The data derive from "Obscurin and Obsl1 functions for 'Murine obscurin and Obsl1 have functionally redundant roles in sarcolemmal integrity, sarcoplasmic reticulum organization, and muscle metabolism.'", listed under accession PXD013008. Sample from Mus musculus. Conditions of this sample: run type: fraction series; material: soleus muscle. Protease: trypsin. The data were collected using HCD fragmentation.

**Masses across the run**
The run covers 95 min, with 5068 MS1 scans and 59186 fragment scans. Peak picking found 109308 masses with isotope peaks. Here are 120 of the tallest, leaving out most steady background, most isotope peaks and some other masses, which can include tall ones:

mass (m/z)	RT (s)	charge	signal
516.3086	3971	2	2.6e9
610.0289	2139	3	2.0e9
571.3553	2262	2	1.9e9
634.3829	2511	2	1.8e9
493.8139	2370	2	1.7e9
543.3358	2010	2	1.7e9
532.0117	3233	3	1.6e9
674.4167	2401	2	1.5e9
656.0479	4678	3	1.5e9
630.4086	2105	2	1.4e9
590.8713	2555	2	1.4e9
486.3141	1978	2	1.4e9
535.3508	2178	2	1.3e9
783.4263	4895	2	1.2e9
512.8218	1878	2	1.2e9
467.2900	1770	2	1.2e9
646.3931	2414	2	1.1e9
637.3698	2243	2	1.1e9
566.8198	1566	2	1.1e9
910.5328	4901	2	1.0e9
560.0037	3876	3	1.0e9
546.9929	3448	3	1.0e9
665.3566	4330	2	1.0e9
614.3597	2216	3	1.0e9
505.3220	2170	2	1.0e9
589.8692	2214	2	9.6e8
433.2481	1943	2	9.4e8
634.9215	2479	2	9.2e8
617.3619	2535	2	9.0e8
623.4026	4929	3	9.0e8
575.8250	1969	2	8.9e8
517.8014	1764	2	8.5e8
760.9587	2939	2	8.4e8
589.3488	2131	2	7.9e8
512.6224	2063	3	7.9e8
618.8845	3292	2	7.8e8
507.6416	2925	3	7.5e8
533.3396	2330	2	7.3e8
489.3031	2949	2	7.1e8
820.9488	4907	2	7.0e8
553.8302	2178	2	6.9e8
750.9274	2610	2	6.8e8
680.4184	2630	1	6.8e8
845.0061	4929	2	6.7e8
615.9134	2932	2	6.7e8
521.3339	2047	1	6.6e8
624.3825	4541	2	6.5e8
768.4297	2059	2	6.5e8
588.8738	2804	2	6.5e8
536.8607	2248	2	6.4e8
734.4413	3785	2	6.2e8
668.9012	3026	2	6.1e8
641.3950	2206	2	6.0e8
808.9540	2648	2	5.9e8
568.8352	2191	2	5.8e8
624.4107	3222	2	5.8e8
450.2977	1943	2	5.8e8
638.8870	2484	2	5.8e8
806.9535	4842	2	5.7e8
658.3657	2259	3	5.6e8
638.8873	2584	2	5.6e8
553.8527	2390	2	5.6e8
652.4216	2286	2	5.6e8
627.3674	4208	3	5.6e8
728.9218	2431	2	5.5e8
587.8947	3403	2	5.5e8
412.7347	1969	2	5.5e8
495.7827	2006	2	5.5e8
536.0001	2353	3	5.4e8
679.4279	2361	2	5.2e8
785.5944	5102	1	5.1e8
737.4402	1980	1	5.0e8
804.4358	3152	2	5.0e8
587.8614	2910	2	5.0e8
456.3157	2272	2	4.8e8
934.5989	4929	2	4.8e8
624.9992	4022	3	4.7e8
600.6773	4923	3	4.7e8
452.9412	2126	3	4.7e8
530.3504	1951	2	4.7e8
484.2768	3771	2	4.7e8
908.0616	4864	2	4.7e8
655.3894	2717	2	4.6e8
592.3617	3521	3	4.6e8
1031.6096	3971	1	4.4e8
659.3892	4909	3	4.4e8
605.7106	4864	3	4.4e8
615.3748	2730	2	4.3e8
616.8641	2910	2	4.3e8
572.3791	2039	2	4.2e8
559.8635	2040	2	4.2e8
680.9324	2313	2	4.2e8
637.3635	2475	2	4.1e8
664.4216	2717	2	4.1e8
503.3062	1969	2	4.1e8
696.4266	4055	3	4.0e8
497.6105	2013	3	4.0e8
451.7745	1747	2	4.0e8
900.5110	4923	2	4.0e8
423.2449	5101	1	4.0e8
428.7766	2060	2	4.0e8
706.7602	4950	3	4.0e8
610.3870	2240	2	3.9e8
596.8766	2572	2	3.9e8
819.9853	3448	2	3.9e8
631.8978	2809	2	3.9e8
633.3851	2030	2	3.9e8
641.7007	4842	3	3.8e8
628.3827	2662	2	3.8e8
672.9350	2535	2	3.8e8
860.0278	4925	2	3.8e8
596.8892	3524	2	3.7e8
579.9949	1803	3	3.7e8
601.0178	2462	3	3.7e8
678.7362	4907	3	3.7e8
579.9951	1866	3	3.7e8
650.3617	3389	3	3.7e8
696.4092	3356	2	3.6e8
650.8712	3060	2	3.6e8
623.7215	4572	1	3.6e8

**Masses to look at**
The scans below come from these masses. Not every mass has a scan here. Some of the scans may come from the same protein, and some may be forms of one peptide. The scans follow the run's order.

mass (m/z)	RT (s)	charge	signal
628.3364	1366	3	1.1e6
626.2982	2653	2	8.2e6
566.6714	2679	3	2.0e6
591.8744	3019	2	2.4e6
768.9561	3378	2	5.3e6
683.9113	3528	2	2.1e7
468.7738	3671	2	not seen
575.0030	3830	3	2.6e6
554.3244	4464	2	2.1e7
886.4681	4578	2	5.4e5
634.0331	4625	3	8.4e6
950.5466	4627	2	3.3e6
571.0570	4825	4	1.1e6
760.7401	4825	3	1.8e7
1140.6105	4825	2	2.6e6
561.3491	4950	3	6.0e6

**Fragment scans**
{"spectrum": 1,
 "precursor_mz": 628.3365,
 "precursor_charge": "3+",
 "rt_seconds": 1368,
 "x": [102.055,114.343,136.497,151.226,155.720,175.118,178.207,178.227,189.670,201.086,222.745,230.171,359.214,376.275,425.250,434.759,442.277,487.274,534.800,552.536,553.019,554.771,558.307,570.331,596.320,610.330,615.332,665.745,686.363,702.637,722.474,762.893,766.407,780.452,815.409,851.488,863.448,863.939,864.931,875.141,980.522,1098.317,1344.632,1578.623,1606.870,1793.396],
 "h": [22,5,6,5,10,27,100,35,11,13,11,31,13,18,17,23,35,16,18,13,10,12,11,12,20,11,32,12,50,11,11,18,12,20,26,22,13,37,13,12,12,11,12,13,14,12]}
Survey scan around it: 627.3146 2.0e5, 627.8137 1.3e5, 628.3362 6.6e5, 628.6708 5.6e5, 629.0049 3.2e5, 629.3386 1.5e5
Top hit: (tmt)-EAGAGAEAEAGAARPLGR (confidence 0.99)
From: Nuclear protein localization protein 4 homolog (Nploc4, A0A991EQV5)
Peak identities: 102.06 -> imm E, 175.12 -> y1, 230.17 -> cleaved tag, 359.21 -> b1, 425.25 -> y4-NH3, 434.76 -> y9++, 442.28 -> y4, 487.27 -> b3, 534.80 -> y11++, 558.31 -> b4, 615.33 -> b5, 686.36 -> b6, 762.89 -> y17++, 780.45 -> y8-NH3, 815.41 -> b7, 851.49 -> y9-NH3, 980.52 -> y10-NH3

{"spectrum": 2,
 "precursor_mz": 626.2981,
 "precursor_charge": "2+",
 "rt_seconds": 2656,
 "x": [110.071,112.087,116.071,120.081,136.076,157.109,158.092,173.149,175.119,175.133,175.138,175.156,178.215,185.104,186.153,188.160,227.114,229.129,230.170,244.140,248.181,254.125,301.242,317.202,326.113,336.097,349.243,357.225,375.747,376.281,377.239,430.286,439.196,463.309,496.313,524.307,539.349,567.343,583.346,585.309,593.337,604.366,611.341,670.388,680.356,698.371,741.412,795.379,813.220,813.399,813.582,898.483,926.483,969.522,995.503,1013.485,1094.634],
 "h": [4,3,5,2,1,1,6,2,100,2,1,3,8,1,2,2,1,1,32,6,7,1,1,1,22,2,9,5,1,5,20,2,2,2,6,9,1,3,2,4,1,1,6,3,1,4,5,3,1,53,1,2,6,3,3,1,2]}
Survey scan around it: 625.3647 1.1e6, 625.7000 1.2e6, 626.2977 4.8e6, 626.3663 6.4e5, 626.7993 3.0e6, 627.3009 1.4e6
Top hit: (tmt)-FFSSDIC(triox)R (confidence 0.90)
From: Platelet glycoprotein 4 (Cd36, Q08857)
Peak identities: 112.09 -> imm R-NH3, 120.08 -> imm F, 157.11 -> y1-H2O, 158.09 -> y1-NH3, 175.12 -> y1, 230.17 -> cleaved tag, 326.11 -> y2, 349.24 -> a1, 377.24 -> b1, 439.20 -> y3, 496.31 -> a2, 524.31 -> b2, 583.35 -> a3, 611.34 -> b3, 680.36 -> b4-H2O, 698.37 -> b4, 813.40 -> b5, 898.48 -> a6, 926.48 -> b6

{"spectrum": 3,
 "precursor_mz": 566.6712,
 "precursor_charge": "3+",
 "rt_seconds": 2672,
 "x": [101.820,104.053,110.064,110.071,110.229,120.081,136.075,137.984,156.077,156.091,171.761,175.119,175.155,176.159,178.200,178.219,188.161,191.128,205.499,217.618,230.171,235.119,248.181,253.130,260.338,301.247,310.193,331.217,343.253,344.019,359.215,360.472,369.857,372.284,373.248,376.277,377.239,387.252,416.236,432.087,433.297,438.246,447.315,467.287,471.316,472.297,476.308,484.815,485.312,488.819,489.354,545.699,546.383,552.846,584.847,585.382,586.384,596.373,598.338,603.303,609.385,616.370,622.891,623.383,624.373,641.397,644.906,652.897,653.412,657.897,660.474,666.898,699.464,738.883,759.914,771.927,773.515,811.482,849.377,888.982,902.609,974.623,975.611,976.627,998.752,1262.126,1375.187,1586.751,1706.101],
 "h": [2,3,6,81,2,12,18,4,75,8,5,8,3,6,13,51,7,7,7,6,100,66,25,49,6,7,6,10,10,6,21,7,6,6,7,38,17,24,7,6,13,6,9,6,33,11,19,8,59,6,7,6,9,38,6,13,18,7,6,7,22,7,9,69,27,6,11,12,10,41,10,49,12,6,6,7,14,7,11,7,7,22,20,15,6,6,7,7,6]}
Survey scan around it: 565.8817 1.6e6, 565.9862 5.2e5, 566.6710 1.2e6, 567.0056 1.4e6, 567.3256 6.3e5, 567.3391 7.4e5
Top hit: (tmt)-EGK(tmt)PVYISLPH (confidence 0.99)
From: Platelet glycoprotein 4 (Cd36, Q08857)
Peak identities: 110.07 -> imm H, 136.08 -> imm Y, 156.08 -> y1, 230.17 -> cleaved tag, 235.12 -> y2-H2O, 253.13 -> y2, 331.22 -> a1, 359.22 -> b1, 387.25 -> b3++, 416.24 -> b2, 476.31 -> b5-H2O++, 485.31 -> b5++, 623.38 -> b7++, 657.90 -> b8-H2O++, 666.90 -> b8++

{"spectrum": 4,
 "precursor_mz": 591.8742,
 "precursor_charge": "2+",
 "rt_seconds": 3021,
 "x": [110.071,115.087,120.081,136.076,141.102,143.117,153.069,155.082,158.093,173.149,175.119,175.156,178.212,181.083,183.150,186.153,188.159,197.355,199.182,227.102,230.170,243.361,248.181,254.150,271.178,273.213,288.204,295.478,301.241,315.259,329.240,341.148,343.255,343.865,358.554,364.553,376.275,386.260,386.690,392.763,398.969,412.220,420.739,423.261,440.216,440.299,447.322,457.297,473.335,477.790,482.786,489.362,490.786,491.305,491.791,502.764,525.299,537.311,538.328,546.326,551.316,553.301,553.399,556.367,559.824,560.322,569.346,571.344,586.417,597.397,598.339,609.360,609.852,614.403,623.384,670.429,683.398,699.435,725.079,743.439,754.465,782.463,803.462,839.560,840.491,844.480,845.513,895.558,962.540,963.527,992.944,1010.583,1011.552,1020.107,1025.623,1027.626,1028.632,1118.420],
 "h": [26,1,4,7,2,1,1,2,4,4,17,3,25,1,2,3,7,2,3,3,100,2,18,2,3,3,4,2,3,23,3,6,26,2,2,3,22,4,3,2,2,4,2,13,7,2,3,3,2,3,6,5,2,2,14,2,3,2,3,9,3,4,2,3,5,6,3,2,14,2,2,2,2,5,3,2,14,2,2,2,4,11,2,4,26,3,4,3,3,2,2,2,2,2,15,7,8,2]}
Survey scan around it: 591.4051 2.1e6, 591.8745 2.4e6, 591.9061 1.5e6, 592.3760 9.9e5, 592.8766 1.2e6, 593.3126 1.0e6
Top hit: (tmt)-LPENVLLR (confidence 0.99)
From: Geranylgeranyl transferase type-2 subunit alpha (Rabggta, Q9JHK4)
Peak identities: 158.09 -> y1-NH3, 175.12 -> y1, 230.17 -> cleaved tag, 271.18 -> y2-NH3, 288.20 -> y2, 315.26 -> a1, 341.15 -> int PEN, 343.26 -> b1, 440.22 -> int PENV, 440.30 -> b2, 553.30 -> int PENVL, 569.35 -> b3, 614.40 -> y5, 683.40 -> b4, 743.44 -> y6, 754.47 -> a5, 782.46 -> b5, 840.49 -> y7, 895.56 -> b6

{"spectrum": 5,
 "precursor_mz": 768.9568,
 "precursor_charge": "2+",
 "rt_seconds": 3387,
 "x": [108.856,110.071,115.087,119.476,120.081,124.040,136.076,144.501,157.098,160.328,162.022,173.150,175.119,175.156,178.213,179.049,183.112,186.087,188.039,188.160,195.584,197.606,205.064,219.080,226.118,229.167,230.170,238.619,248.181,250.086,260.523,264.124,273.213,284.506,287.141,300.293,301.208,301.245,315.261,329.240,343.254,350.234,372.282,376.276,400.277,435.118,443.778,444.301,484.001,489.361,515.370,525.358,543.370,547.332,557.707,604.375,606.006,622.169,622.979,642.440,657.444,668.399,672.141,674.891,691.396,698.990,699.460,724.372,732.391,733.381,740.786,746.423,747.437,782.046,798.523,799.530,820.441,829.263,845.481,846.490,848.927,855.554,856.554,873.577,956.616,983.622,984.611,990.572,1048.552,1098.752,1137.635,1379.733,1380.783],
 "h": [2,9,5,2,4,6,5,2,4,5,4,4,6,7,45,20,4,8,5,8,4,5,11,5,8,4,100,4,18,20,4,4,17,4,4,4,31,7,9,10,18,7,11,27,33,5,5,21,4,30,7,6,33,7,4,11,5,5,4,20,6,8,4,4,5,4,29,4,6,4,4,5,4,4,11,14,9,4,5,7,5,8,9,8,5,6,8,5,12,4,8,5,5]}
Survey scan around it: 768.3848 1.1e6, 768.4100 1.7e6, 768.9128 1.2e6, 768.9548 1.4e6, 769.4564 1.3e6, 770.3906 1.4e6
Top hit: (tmt)-AVFGSEIDLK(tmt) (confidence 0.99)
From: Platelet glycoprotein 4 (Cd36, Q08857)
Peak identities: 120.08 -> imm F, 230.17 -> cleaved tag, 273.21 -> a1, 301.21 -> b1, 372.28 -> a2, 376.28 -> y1, 400.28 -> b2, 489.36 -> y2, 691.40 -> b5, 699.46 -> y4-H2O, 820.44 -> b6, 990.57 -> y7, 1048.55 -> b8, 1137.64 -> y8

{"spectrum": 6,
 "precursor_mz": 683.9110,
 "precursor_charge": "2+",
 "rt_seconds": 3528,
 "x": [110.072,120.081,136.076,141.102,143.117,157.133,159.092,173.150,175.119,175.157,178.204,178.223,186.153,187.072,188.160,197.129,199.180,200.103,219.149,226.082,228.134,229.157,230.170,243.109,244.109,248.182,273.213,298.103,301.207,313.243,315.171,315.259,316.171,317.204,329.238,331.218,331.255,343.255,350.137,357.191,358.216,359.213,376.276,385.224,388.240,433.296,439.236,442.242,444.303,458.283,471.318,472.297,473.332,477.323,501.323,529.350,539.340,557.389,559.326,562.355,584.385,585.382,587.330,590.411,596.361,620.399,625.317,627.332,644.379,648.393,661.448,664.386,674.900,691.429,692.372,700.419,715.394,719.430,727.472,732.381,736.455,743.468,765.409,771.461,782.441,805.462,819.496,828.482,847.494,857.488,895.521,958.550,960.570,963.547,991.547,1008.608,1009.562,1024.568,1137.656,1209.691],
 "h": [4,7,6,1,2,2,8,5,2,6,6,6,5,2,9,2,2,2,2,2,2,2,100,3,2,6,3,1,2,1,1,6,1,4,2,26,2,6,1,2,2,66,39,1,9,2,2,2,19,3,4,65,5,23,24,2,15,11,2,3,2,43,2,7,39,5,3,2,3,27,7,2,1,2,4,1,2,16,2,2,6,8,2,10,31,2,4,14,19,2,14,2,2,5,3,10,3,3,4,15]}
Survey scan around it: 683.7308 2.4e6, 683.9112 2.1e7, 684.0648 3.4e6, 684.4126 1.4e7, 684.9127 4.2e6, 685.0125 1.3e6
Top hit: (tmt)-ELLWGYK(tmt) (confidence 0.99)
From: Platelet glycoprotein 4 (Cd36, Q08857) (or a close relative)
Peak identities: 136.08 -> imm Y, 159.09 -> imm W, 230.17 -> cleaved tag, 244.11 -> int WG, 331.22 -> a1, 357.19 -> int LWG, 359.21 -> b1, 376.28 -> y1, 444.30 -> a2, 472.30 -> b2, 539.34 -> y2, 557.39 -> a3, 585.38 -> b3, 596.36 -> y3, 674.90 -> prec-H2O++, 743.47 -> a4, 765.41 -> y4-NH3, 771.46 -> b4, 782.44 -> y4, 828.48 -> b5, 895.52 -> y5, 963.55 -> a6, 991.55 -> b6, 1008.61 -> y6
Probably mixed in: (tmt)-SALFAQLNQGEAITK(tmt) [z=3] - 388.24 -> b2, 477.32 -> y2, 501.32 -> b3, 590.41 -> y3, 648.39 -> b4, 661.45 -> y4, 719.43 -> b5, 847.49 -> b6, 960.57 -> b7

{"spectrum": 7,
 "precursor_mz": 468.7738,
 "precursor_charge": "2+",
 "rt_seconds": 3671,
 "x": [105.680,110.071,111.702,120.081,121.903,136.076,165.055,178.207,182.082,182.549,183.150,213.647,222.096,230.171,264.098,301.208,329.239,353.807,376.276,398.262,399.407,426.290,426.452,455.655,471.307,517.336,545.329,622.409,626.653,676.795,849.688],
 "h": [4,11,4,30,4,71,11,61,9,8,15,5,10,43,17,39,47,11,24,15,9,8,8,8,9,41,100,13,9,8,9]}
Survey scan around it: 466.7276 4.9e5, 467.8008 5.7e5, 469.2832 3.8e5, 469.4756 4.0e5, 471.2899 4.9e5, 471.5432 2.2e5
Top hit: unassigned

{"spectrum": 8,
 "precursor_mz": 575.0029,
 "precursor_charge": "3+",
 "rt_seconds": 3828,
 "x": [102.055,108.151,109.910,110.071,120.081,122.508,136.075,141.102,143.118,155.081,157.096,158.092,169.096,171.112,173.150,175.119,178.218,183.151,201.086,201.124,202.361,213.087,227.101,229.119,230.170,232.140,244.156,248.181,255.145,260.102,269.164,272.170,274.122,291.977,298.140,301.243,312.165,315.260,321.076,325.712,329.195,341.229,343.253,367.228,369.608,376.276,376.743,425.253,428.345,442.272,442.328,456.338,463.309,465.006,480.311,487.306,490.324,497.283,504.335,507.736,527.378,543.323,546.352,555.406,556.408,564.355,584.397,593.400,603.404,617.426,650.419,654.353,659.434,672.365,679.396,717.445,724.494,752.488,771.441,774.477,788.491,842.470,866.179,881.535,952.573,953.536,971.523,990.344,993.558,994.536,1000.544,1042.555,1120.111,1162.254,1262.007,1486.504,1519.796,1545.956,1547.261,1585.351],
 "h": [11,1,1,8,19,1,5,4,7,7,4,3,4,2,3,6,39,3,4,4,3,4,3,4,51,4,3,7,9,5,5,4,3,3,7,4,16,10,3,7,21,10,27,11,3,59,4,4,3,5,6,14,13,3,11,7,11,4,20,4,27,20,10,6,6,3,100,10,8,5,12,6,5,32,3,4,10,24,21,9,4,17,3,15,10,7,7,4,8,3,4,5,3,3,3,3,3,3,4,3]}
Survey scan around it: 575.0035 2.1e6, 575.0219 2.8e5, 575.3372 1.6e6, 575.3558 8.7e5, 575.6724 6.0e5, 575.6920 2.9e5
Top hit: (tmt)-LLAGPAEAVETLGPR (confidence 0.99)
From: Alanyl-tRNA editing protein Aarsd1 (Aarsd1, Q3THG9)
Peak identities: 102.06 -> imm E, 141.10 -> int PA-CO, 143.12 -> int AV-CO, 155.08 -> int GP, 158.09 -> y1-NH3, 169.10 -> int PA, 171.11 -> int AV, 175.12 -> y1, 201.09 -> int AE, 201.12 -> int VE-CO, 229.12 -> int VE, 230.17 -> cleaved tag, 255.15 -> y2-NH3, 272.17 -> y2, 298.14 -> int PAE, 312.17 -> y3-NH3, 315.26 -> a1, 329.20 -> y3, 343.25 -> b1, 425.25 -> y4-NH3, 428.35 -> a2, 442.27 -> y4, 456.34 -> b2, 527.38 -> b3, 543.32 -> y5, 584.40 -> b4, 654.35 -> y6-H2O, 672.37 -> y6, 724.49 -> a6, 752.49 -> b6, 771.44 -> y7, 842.47 -> y8, 881.54 -> b7, 952.57 -> b8, 971.52 -> y9, 1042.56 -> y10

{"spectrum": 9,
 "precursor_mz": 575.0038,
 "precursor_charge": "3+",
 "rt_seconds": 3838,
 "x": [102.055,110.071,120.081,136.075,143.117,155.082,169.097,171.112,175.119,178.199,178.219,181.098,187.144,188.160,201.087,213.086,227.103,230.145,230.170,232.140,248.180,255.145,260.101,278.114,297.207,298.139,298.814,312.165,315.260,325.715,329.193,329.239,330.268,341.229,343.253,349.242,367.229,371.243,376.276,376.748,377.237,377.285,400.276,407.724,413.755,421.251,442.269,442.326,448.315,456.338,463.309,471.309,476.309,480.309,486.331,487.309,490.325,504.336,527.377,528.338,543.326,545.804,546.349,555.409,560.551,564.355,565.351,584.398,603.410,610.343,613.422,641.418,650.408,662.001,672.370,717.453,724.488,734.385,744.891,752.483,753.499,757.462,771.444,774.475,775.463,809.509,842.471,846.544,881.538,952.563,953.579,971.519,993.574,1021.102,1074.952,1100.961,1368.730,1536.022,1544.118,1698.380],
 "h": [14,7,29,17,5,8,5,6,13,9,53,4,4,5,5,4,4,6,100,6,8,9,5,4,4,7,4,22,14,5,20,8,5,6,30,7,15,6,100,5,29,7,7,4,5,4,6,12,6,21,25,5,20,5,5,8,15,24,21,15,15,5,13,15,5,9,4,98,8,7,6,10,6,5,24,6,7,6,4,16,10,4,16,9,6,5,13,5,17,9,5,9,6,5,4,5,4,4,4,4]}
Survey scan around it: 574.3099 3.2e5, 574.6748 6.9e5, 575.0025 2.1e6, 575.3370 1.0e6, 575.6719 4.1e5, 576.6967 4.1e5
Same precursor as scan 8 and at about the same time. Shared peaks include that scan's y1, y3, y4, y5, y6, y7, y8 and y9.
Top hit: (tmt)-LLAGPAEAVETLGPR (confidence 0.99)
From: Alanyl-tRNA editing protein Aarsd1 (Aarsd1, Q3THG9)
Peak identities: 102.06 -> imm E, 175.12 -> y1, 230.17 -> cleaved tag, 255.15 -> y2-NH3, 298.14 -> int PAE, 312.17 -> y3-NH3, 315.26 -> a1, 329.19 -> y3, 343.25 -> b1, 442.27 -> y4, 456.34 -> b2, 527.38 -> b3, 543.33 -> y5, 584.40 -> b4, 672.37 -> y6, 724.49 -> a6, 752.48 -> b6, 771.44 -> y7, 842.47 -> y8, 881.54 -> b7, 952.56 -> b8, 971.52 -> y9

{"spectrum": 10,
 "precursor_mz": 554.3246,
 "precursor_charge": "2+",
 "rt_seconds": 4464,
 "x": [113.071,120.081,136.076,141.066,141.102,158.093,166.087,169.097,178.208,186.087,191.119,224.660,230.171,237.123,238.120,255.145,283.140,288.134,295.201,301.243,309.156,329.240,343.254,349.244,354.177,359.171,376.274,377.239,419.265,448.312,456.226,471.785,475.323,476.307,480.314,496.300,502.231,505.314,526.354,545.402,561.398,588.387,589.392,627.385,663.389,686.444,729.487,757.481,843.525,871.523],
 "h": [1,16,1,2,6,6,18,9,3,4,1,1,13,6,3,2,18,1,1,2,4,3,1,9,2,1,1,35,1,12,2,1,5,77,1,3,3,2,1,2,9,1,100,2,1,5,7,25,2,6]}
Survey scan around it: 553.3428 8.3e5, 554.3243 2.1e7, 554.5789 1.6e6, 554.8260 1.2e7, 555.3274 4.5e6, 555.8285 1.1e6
Top hit: (tmt)-FVLPANAF (confidence 0.99)
From: Platelet glycoprotein 4 (Cd36, Q08857)
Peak identities: 120.08 -> imm F, 141.10 -> int PA-CO, 158.09 -> int AN-CO, 166.09 -> y1, 169.10 -> int PA, 186.09 -> int AN, 230.17 -> cleaved tag, 237.12 -> y2, 283.14 -> int PAN, 349.24 -> a1, 354.18 -> int PANA, 377.24 -> b1, 448.31 -> a2, 476.31 -> b2, 502.23 -> y5-NH3, 561.40 -> a3, 589.39 -> b3, 686.44 -> b4, 729.49 -> a5, 757.48 -> b5, 843.53 -> a6, 871.52 -> b6

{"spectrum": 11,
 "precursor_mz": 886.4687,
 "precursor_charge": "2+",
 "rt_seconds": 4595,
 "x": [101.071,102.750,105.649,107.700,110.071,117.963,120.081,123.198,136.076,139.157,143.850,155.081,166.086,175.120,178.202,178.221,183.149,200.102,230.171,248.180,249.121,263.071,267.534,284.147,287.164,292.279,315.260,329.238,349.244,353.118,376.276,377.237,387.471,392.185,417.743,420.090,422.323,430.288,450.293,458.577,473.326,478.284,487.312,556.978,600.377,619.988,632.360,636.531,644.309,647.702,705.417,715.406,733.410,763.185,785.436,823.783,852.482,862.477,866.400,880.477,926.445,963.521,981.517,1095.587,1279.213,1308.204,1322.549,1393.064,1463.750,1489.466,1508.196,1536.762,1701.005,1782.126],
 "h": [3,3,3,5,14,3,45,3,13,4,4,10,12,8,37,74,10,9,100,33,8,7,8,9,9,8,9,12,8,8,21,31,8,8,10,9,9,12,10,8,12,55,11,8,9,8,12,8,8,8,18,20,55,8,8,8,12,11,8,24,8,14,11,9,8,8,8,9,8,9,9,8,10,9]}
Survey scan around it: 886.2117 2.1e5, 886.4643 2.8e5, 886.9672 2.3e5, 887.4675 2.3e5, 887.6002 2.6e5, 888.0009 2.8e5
Top hit: (tmt)-FTPGTFTNQIQAAF (confidence 0.99)
From: Small ribosomal subunit protein uS2 (Rpsa, P14206)
Peak identities: 101.07 -> imm Q, 120.08 -> imm F, 166.09 -> y1, 230.17 -> cleaved tag, 349.24 -> a1, 377.24 -> b1, 450.29 -> a2, 478.28 -> b2, 632.36 -> b4, 705.42 -> a5, 715.41 -> b5-H2O, 733.41 -> b5, 852.48 -> a6, 862.48 -> b6-H2O, 880.48 -> b6, 963.52 -> b7-H2O, 981.52 -> b7

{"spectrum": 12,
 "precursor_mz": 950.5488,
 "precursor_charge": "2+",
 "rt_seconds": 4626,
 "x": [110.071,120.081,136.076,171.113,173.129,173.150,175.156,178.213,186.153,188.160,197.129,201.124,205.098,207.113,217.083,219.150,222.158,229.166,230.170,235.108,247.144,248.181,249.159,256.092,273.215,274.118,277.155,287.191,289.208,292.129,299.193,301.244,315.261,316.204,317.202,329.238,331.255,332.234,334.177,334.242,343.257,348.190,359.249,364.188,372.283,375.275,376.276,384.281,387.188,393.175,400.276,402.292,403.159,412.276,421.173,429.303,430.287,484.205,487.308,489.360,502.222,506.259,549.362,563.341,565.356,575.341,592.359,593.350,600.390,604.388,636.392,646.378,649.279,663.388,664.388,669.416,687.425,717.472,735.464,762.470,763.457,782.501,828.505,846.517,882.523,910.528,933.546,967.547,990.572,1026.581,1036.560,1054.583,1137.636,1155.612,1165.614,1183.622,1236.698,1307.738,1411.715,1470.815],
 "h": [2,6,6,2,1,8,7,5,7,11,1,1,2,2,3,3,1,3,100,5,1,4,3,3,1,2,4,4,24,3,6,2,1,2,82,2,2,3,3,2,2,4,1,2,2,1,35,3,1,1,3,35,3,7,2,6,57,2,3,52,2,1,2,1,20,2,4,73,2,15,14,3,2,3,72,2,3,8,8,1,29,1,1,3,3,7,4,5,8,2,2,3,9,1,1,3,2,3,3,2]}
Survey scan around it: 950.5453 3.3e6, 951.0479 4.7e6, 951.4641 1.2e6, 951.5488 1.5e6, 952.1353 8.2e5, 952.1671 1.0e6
Against scan 5, the neutral mass is about 363.18 Da heavier. Recurring here: scan 5's y1, y2, y7 and y8. Shifted by that mass: scan 5's b1 to 664.39 (b4 here), b2 to 763.46 (b5 here), b5 to 1054.58 (b8 here), b6 to 1183.62 (b9 here).
Top hit: (tmt)-SIYAVFGSEIDLK(tmt) (confidence 0.99)
From: Platelet glycoprotein 4 (Cd36, Q08857)
Peak identities: 120.08 -> imm F, 136.08 -> imm Y, 171.11 -> int AV, 205.10 -> int FG, 207.11 -> int YA-CO, 217.08 -> int SE, 219.15 -> int VF-CO, 230.17 -> cleaved tag, 235.11 -> int YA, 247.14 -> int VF, 249.16 -> int IY-CO, 274.12 -> int FGS-H2O, 277.16 -> int IY, 289.21 -> a1, 292.13 -> int FGS, 317.20 -> b1, 334.18 -> int YAV, 348.19 -> int IYA, 359.25 -> y1-NH3, 376.28 -> y1, 387.19 -> int GSEI, 402.29 -> a2, 412.28 -> b2-H2O, 421.17 -> int FGSE, 430.29 -> b2, 489.36 -> y2, 565.36 -> a3, 575.34 -> b3-H2O, 593.35 -> b3, 604.39 -> y3, 636.39 -> a4, 646.38 -> b4-H2O, 664.39 -> b4, 717.47 -> y4, 735.46 -> a5, 763.46 -> b5, 828.51 -> y5-H2O, 846.52 -> y5, 910.53 -> b6, 933.55 -> y6, 967.55 -> b7, 990.57 -> y7, 1026.58 -> a8, 1036.56 -> b8-H2O, 1054.58 -> b8, 1137.64 -> y8, 1165.61 -> b9-H2O, 1183.62 -> b9, 1236.70 -> y9, 1307.74 -> y10, 1470.82 -> y11

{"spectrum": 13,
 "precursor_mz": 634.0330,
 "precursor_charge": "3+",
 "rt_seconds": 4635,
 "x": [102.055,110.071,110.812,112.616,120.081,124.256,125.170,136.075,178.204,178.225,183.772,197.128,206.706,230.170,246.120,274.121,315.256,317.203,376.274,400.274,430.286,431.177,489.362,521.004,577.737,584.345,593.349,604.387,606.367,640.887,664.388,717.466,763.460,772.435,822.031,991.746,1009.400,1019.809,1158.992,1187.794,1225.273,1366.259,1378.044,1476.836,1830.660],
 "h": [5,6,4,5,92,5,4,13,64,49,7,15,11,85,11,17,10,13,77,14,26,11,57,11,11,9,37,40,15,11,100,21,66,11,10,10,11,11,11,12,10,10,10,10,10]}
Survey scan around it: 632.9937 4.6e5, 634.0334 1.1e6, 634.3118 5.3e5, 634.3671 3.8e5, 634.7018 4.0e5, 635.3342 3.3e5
Same neutral mass as scan 12, in a different charge state and at about the same time. The peaks in common include scan 12's b2, b3, b4, b5, y1, y2, y3 and y4.
Top hit: (tmt)-SIYAVFGSEIDLK(tmt) (confidence 0.99)
From: Platelet glycoprotein 4 (Cd36, Q08857)
Peak identities: 102.06 -> imm E, 120.08 -> imm F, 136.08 -> imm Y, 230.17 -> cleaved tag, 317.20 -> b1, 376.27 -> y1, 430.29 -> b2, 489.36 -> y2, 593.35 -> b3, 604.39 -> y3, 664.39 -> b4, 717.47 -> y4, 763.46 -> b5

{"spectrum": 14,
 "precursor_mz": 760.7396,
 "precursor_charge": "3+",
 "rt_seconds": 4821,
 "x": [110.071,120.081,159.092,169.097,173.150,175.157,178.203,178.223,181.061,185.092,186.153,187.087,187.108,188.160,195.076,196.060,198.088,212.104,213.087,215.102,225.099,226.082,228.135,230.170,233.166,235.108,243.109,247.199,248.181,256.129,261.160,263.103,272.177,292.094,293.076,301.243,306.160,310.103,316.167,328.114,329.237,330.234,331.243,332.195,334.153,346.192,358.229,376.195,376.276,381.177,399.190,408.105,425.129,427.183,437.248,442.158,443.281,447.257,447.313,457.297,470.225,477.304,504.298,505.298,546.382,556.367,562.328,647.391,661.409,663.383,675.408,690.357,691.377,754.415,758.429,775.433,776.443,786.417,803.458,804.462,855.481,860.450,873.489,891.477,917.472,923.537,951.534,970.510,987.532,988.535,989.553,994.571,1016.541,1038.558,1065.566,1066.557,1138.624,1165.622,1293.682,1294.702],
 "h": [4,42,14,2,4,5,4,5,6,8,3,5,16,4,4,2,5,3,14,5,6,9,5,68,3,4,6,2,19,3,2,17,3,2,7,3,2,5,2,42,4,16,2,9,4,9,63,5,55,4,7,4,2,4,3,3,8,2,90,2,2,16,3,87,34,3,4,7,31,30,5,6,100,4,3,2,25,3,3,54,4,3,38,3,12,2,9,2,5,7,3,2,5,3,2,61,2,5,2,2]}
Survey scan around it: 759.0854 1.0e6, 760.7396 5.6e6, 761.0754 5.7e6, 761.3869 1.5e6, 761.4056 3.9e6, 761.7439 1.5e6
Top hit: (tmt)-QFWIFDVQNPDDVAK(tmt) (confidence 0.99)
From: Platelet glycoprotein 4 (Cd36, Q08857)
Peak identities: 120.08 -> imm F, 159.09 -> imm W, 185.09 -> int PD-CO, 187.11 -> int DV-CO, 212.10 -> int NP, 213.09 -> int PD, 215.10 -> int DV, 228.14 -> int VQ, 230.17 -> cleaved tag, 233.17 -> int IF-CO, 235.11 -> int FD-CO, 243.11 -> int QN, 261.16 -> int IF, 263.10 -> int FD, 306.16 -> int FW-CO, 328.11 -> int PDD, 330.23 -> a1, 334.15 -> int FW, 358.23 -> b1, 376.28 -> y1, 427.18 -> int PDDV, 437.25 -> y6++, 442.16 -> int NPDD, 447.31 -> y2, 477.30 -> a2, 505.30 -> b2, 546.38 -> y3, 661.41 -> y4, 663.38 -> a3, 691.38 -> b3, 758.43 -> y5-H2O, 776.44 -> y5, 786.42 -> y12-H2O++, 804.46 -> b4, 855.48 -> y6-H2O, 873.49 -> y6, 923.54 -> a5, 951.53 -> b5, 970.51 -> y7-NH3, 987.53 -> y7, 988.54 -> y7 iso1, 1038.56 -> a6, 1066.56 -> b6, 1165.62 -> b7, 1293.68 -> b8

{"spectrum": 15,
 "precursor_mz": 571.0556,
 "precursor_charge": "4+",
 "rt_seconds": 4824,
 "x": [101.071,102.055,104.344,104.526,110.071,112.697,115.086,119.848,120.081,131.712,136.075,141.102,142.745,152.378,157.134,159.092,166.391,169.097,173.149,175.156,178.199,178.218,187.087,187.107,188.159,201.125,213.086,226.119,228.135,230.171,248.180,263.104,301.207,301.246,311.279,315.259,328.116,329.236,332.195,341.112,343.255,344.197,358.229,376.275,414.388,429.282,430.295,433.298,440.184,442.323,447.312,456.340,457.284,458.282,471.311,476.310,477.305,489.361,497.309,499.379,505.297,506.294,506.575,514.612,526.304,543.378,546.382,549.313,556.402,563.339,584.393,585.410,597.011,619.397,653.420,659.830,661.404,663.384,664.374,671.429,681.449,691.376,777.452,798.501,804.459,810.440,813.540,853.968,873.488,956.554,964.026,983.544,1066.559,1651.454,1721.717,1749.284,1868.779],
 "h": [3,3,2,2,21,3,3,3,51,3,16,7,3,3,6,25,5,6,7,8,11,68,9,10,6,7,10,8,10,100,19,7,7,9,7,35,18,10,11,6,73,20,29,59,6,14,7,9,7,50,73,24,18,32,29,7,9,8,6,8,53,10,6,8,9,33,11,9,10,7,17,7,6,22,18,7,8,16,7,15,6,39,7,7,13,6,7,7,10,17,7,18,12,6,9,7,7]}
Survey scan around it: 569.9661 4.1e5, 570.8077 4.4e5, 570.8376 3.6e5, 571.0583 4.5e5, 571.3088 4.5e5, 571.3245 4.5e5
Compared with scan 14, this peptide measures about 1.00 Da heavier. Recurring here: that scan's b3, b4, b6, y1, y2, y3, y4 and y6.
Top hit: (tmt)-QFWIFDVQN(deam)PDDVAK(tmt) (confidence 0.55) or (tmt)-QFWIFDVQNPDDVAK(tmt) selected as M+1 (confidence 0.25) or (tmt)-QFWIFDVQ(deam)NPDDVAK(tmt) (confidence 0.10)
The 1 Da shift has two readings: isotope or deamidation.
From: Platelet glycoprotein 4 (Cd36, Q08857)
Peak identities (top candidate): 101.07 -> imm Q, 120.08 -> imm F, 159.09 -> imm W, 230.17 -> cleaved tag, 328.12 -> int N(deam)PD, 358.23 -> b1, 376.28 -> y1, 447.31 -> y2, 477.31 -> a2, 505.30 -> b2, 546.38 -> y3, 661.40 -> y4, 663.38 -> a3, 691.38 -> b3, 804.46 -> b4, 873.49 -> y6, 1066.56 -> b6

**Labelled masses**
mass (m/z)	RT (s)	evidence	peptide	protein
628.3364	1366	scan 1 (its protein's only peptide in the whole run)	(tmt)-EAGAGAEAEAGAARPLGR	Nploc4 (rests on one peptide)
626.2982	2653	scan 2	(tmt)-FFSSDIC(triox)R	Cd36
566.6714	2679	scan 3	(tmt)-EGK(tmt)PVYISLPH	Cd36
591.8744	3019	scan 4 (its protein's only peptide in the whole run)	(tmt)-LPENVLLR	Rabggta (rests on one peptide)
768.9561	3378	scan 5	(tmt)-AVFGSEIDLK(tmt)	Cd36
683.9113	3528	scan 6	(tmt)-ELLWGYK(tmt)	Cd36 (or a close relative)
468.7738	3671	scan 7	unassigned	-
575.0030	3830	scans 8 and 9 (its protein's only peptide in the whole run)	(tmt)-LLAGPAEAVETLGPR	Aarsd1 (rests on one peptide)
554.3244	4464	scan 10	(tmt)-FVLPANAF	Cd36
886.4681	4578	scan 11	(tmt)-FTPGTFTNQIQAAF	Rpsa
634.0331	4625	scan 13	(tmt)-SIYAVFGSEIDLK(tmt)	Cd36
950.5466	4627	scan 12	(tmt)-SIYAVFGSEIDLK(tmt)	Cd36
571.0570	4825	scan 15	(tmt)-QFWIFDVQN(deam)PDDVAK(tmt) (uncertain)	Cd36
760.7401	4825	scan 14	(tmt)-QFWIFDVQNPDDVAK(tmt)	Cd36
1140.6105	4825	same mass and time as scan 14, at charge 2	(tmt)-QFWIFDVQNPDDVAK(tmt)	Cd36
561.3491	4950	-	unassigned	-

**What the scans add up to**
- Scans 2, 3, 5, 6, 10, 12, 13, 14 and 15: 7 peptides of Platelet glycoprotein 4 (Cd36, Q08857). These scans cover residues 64-78, 177-183, 266-286, 293-300 and 335-345 of its 472 residues. 1 of the peptides could also come from a close relative.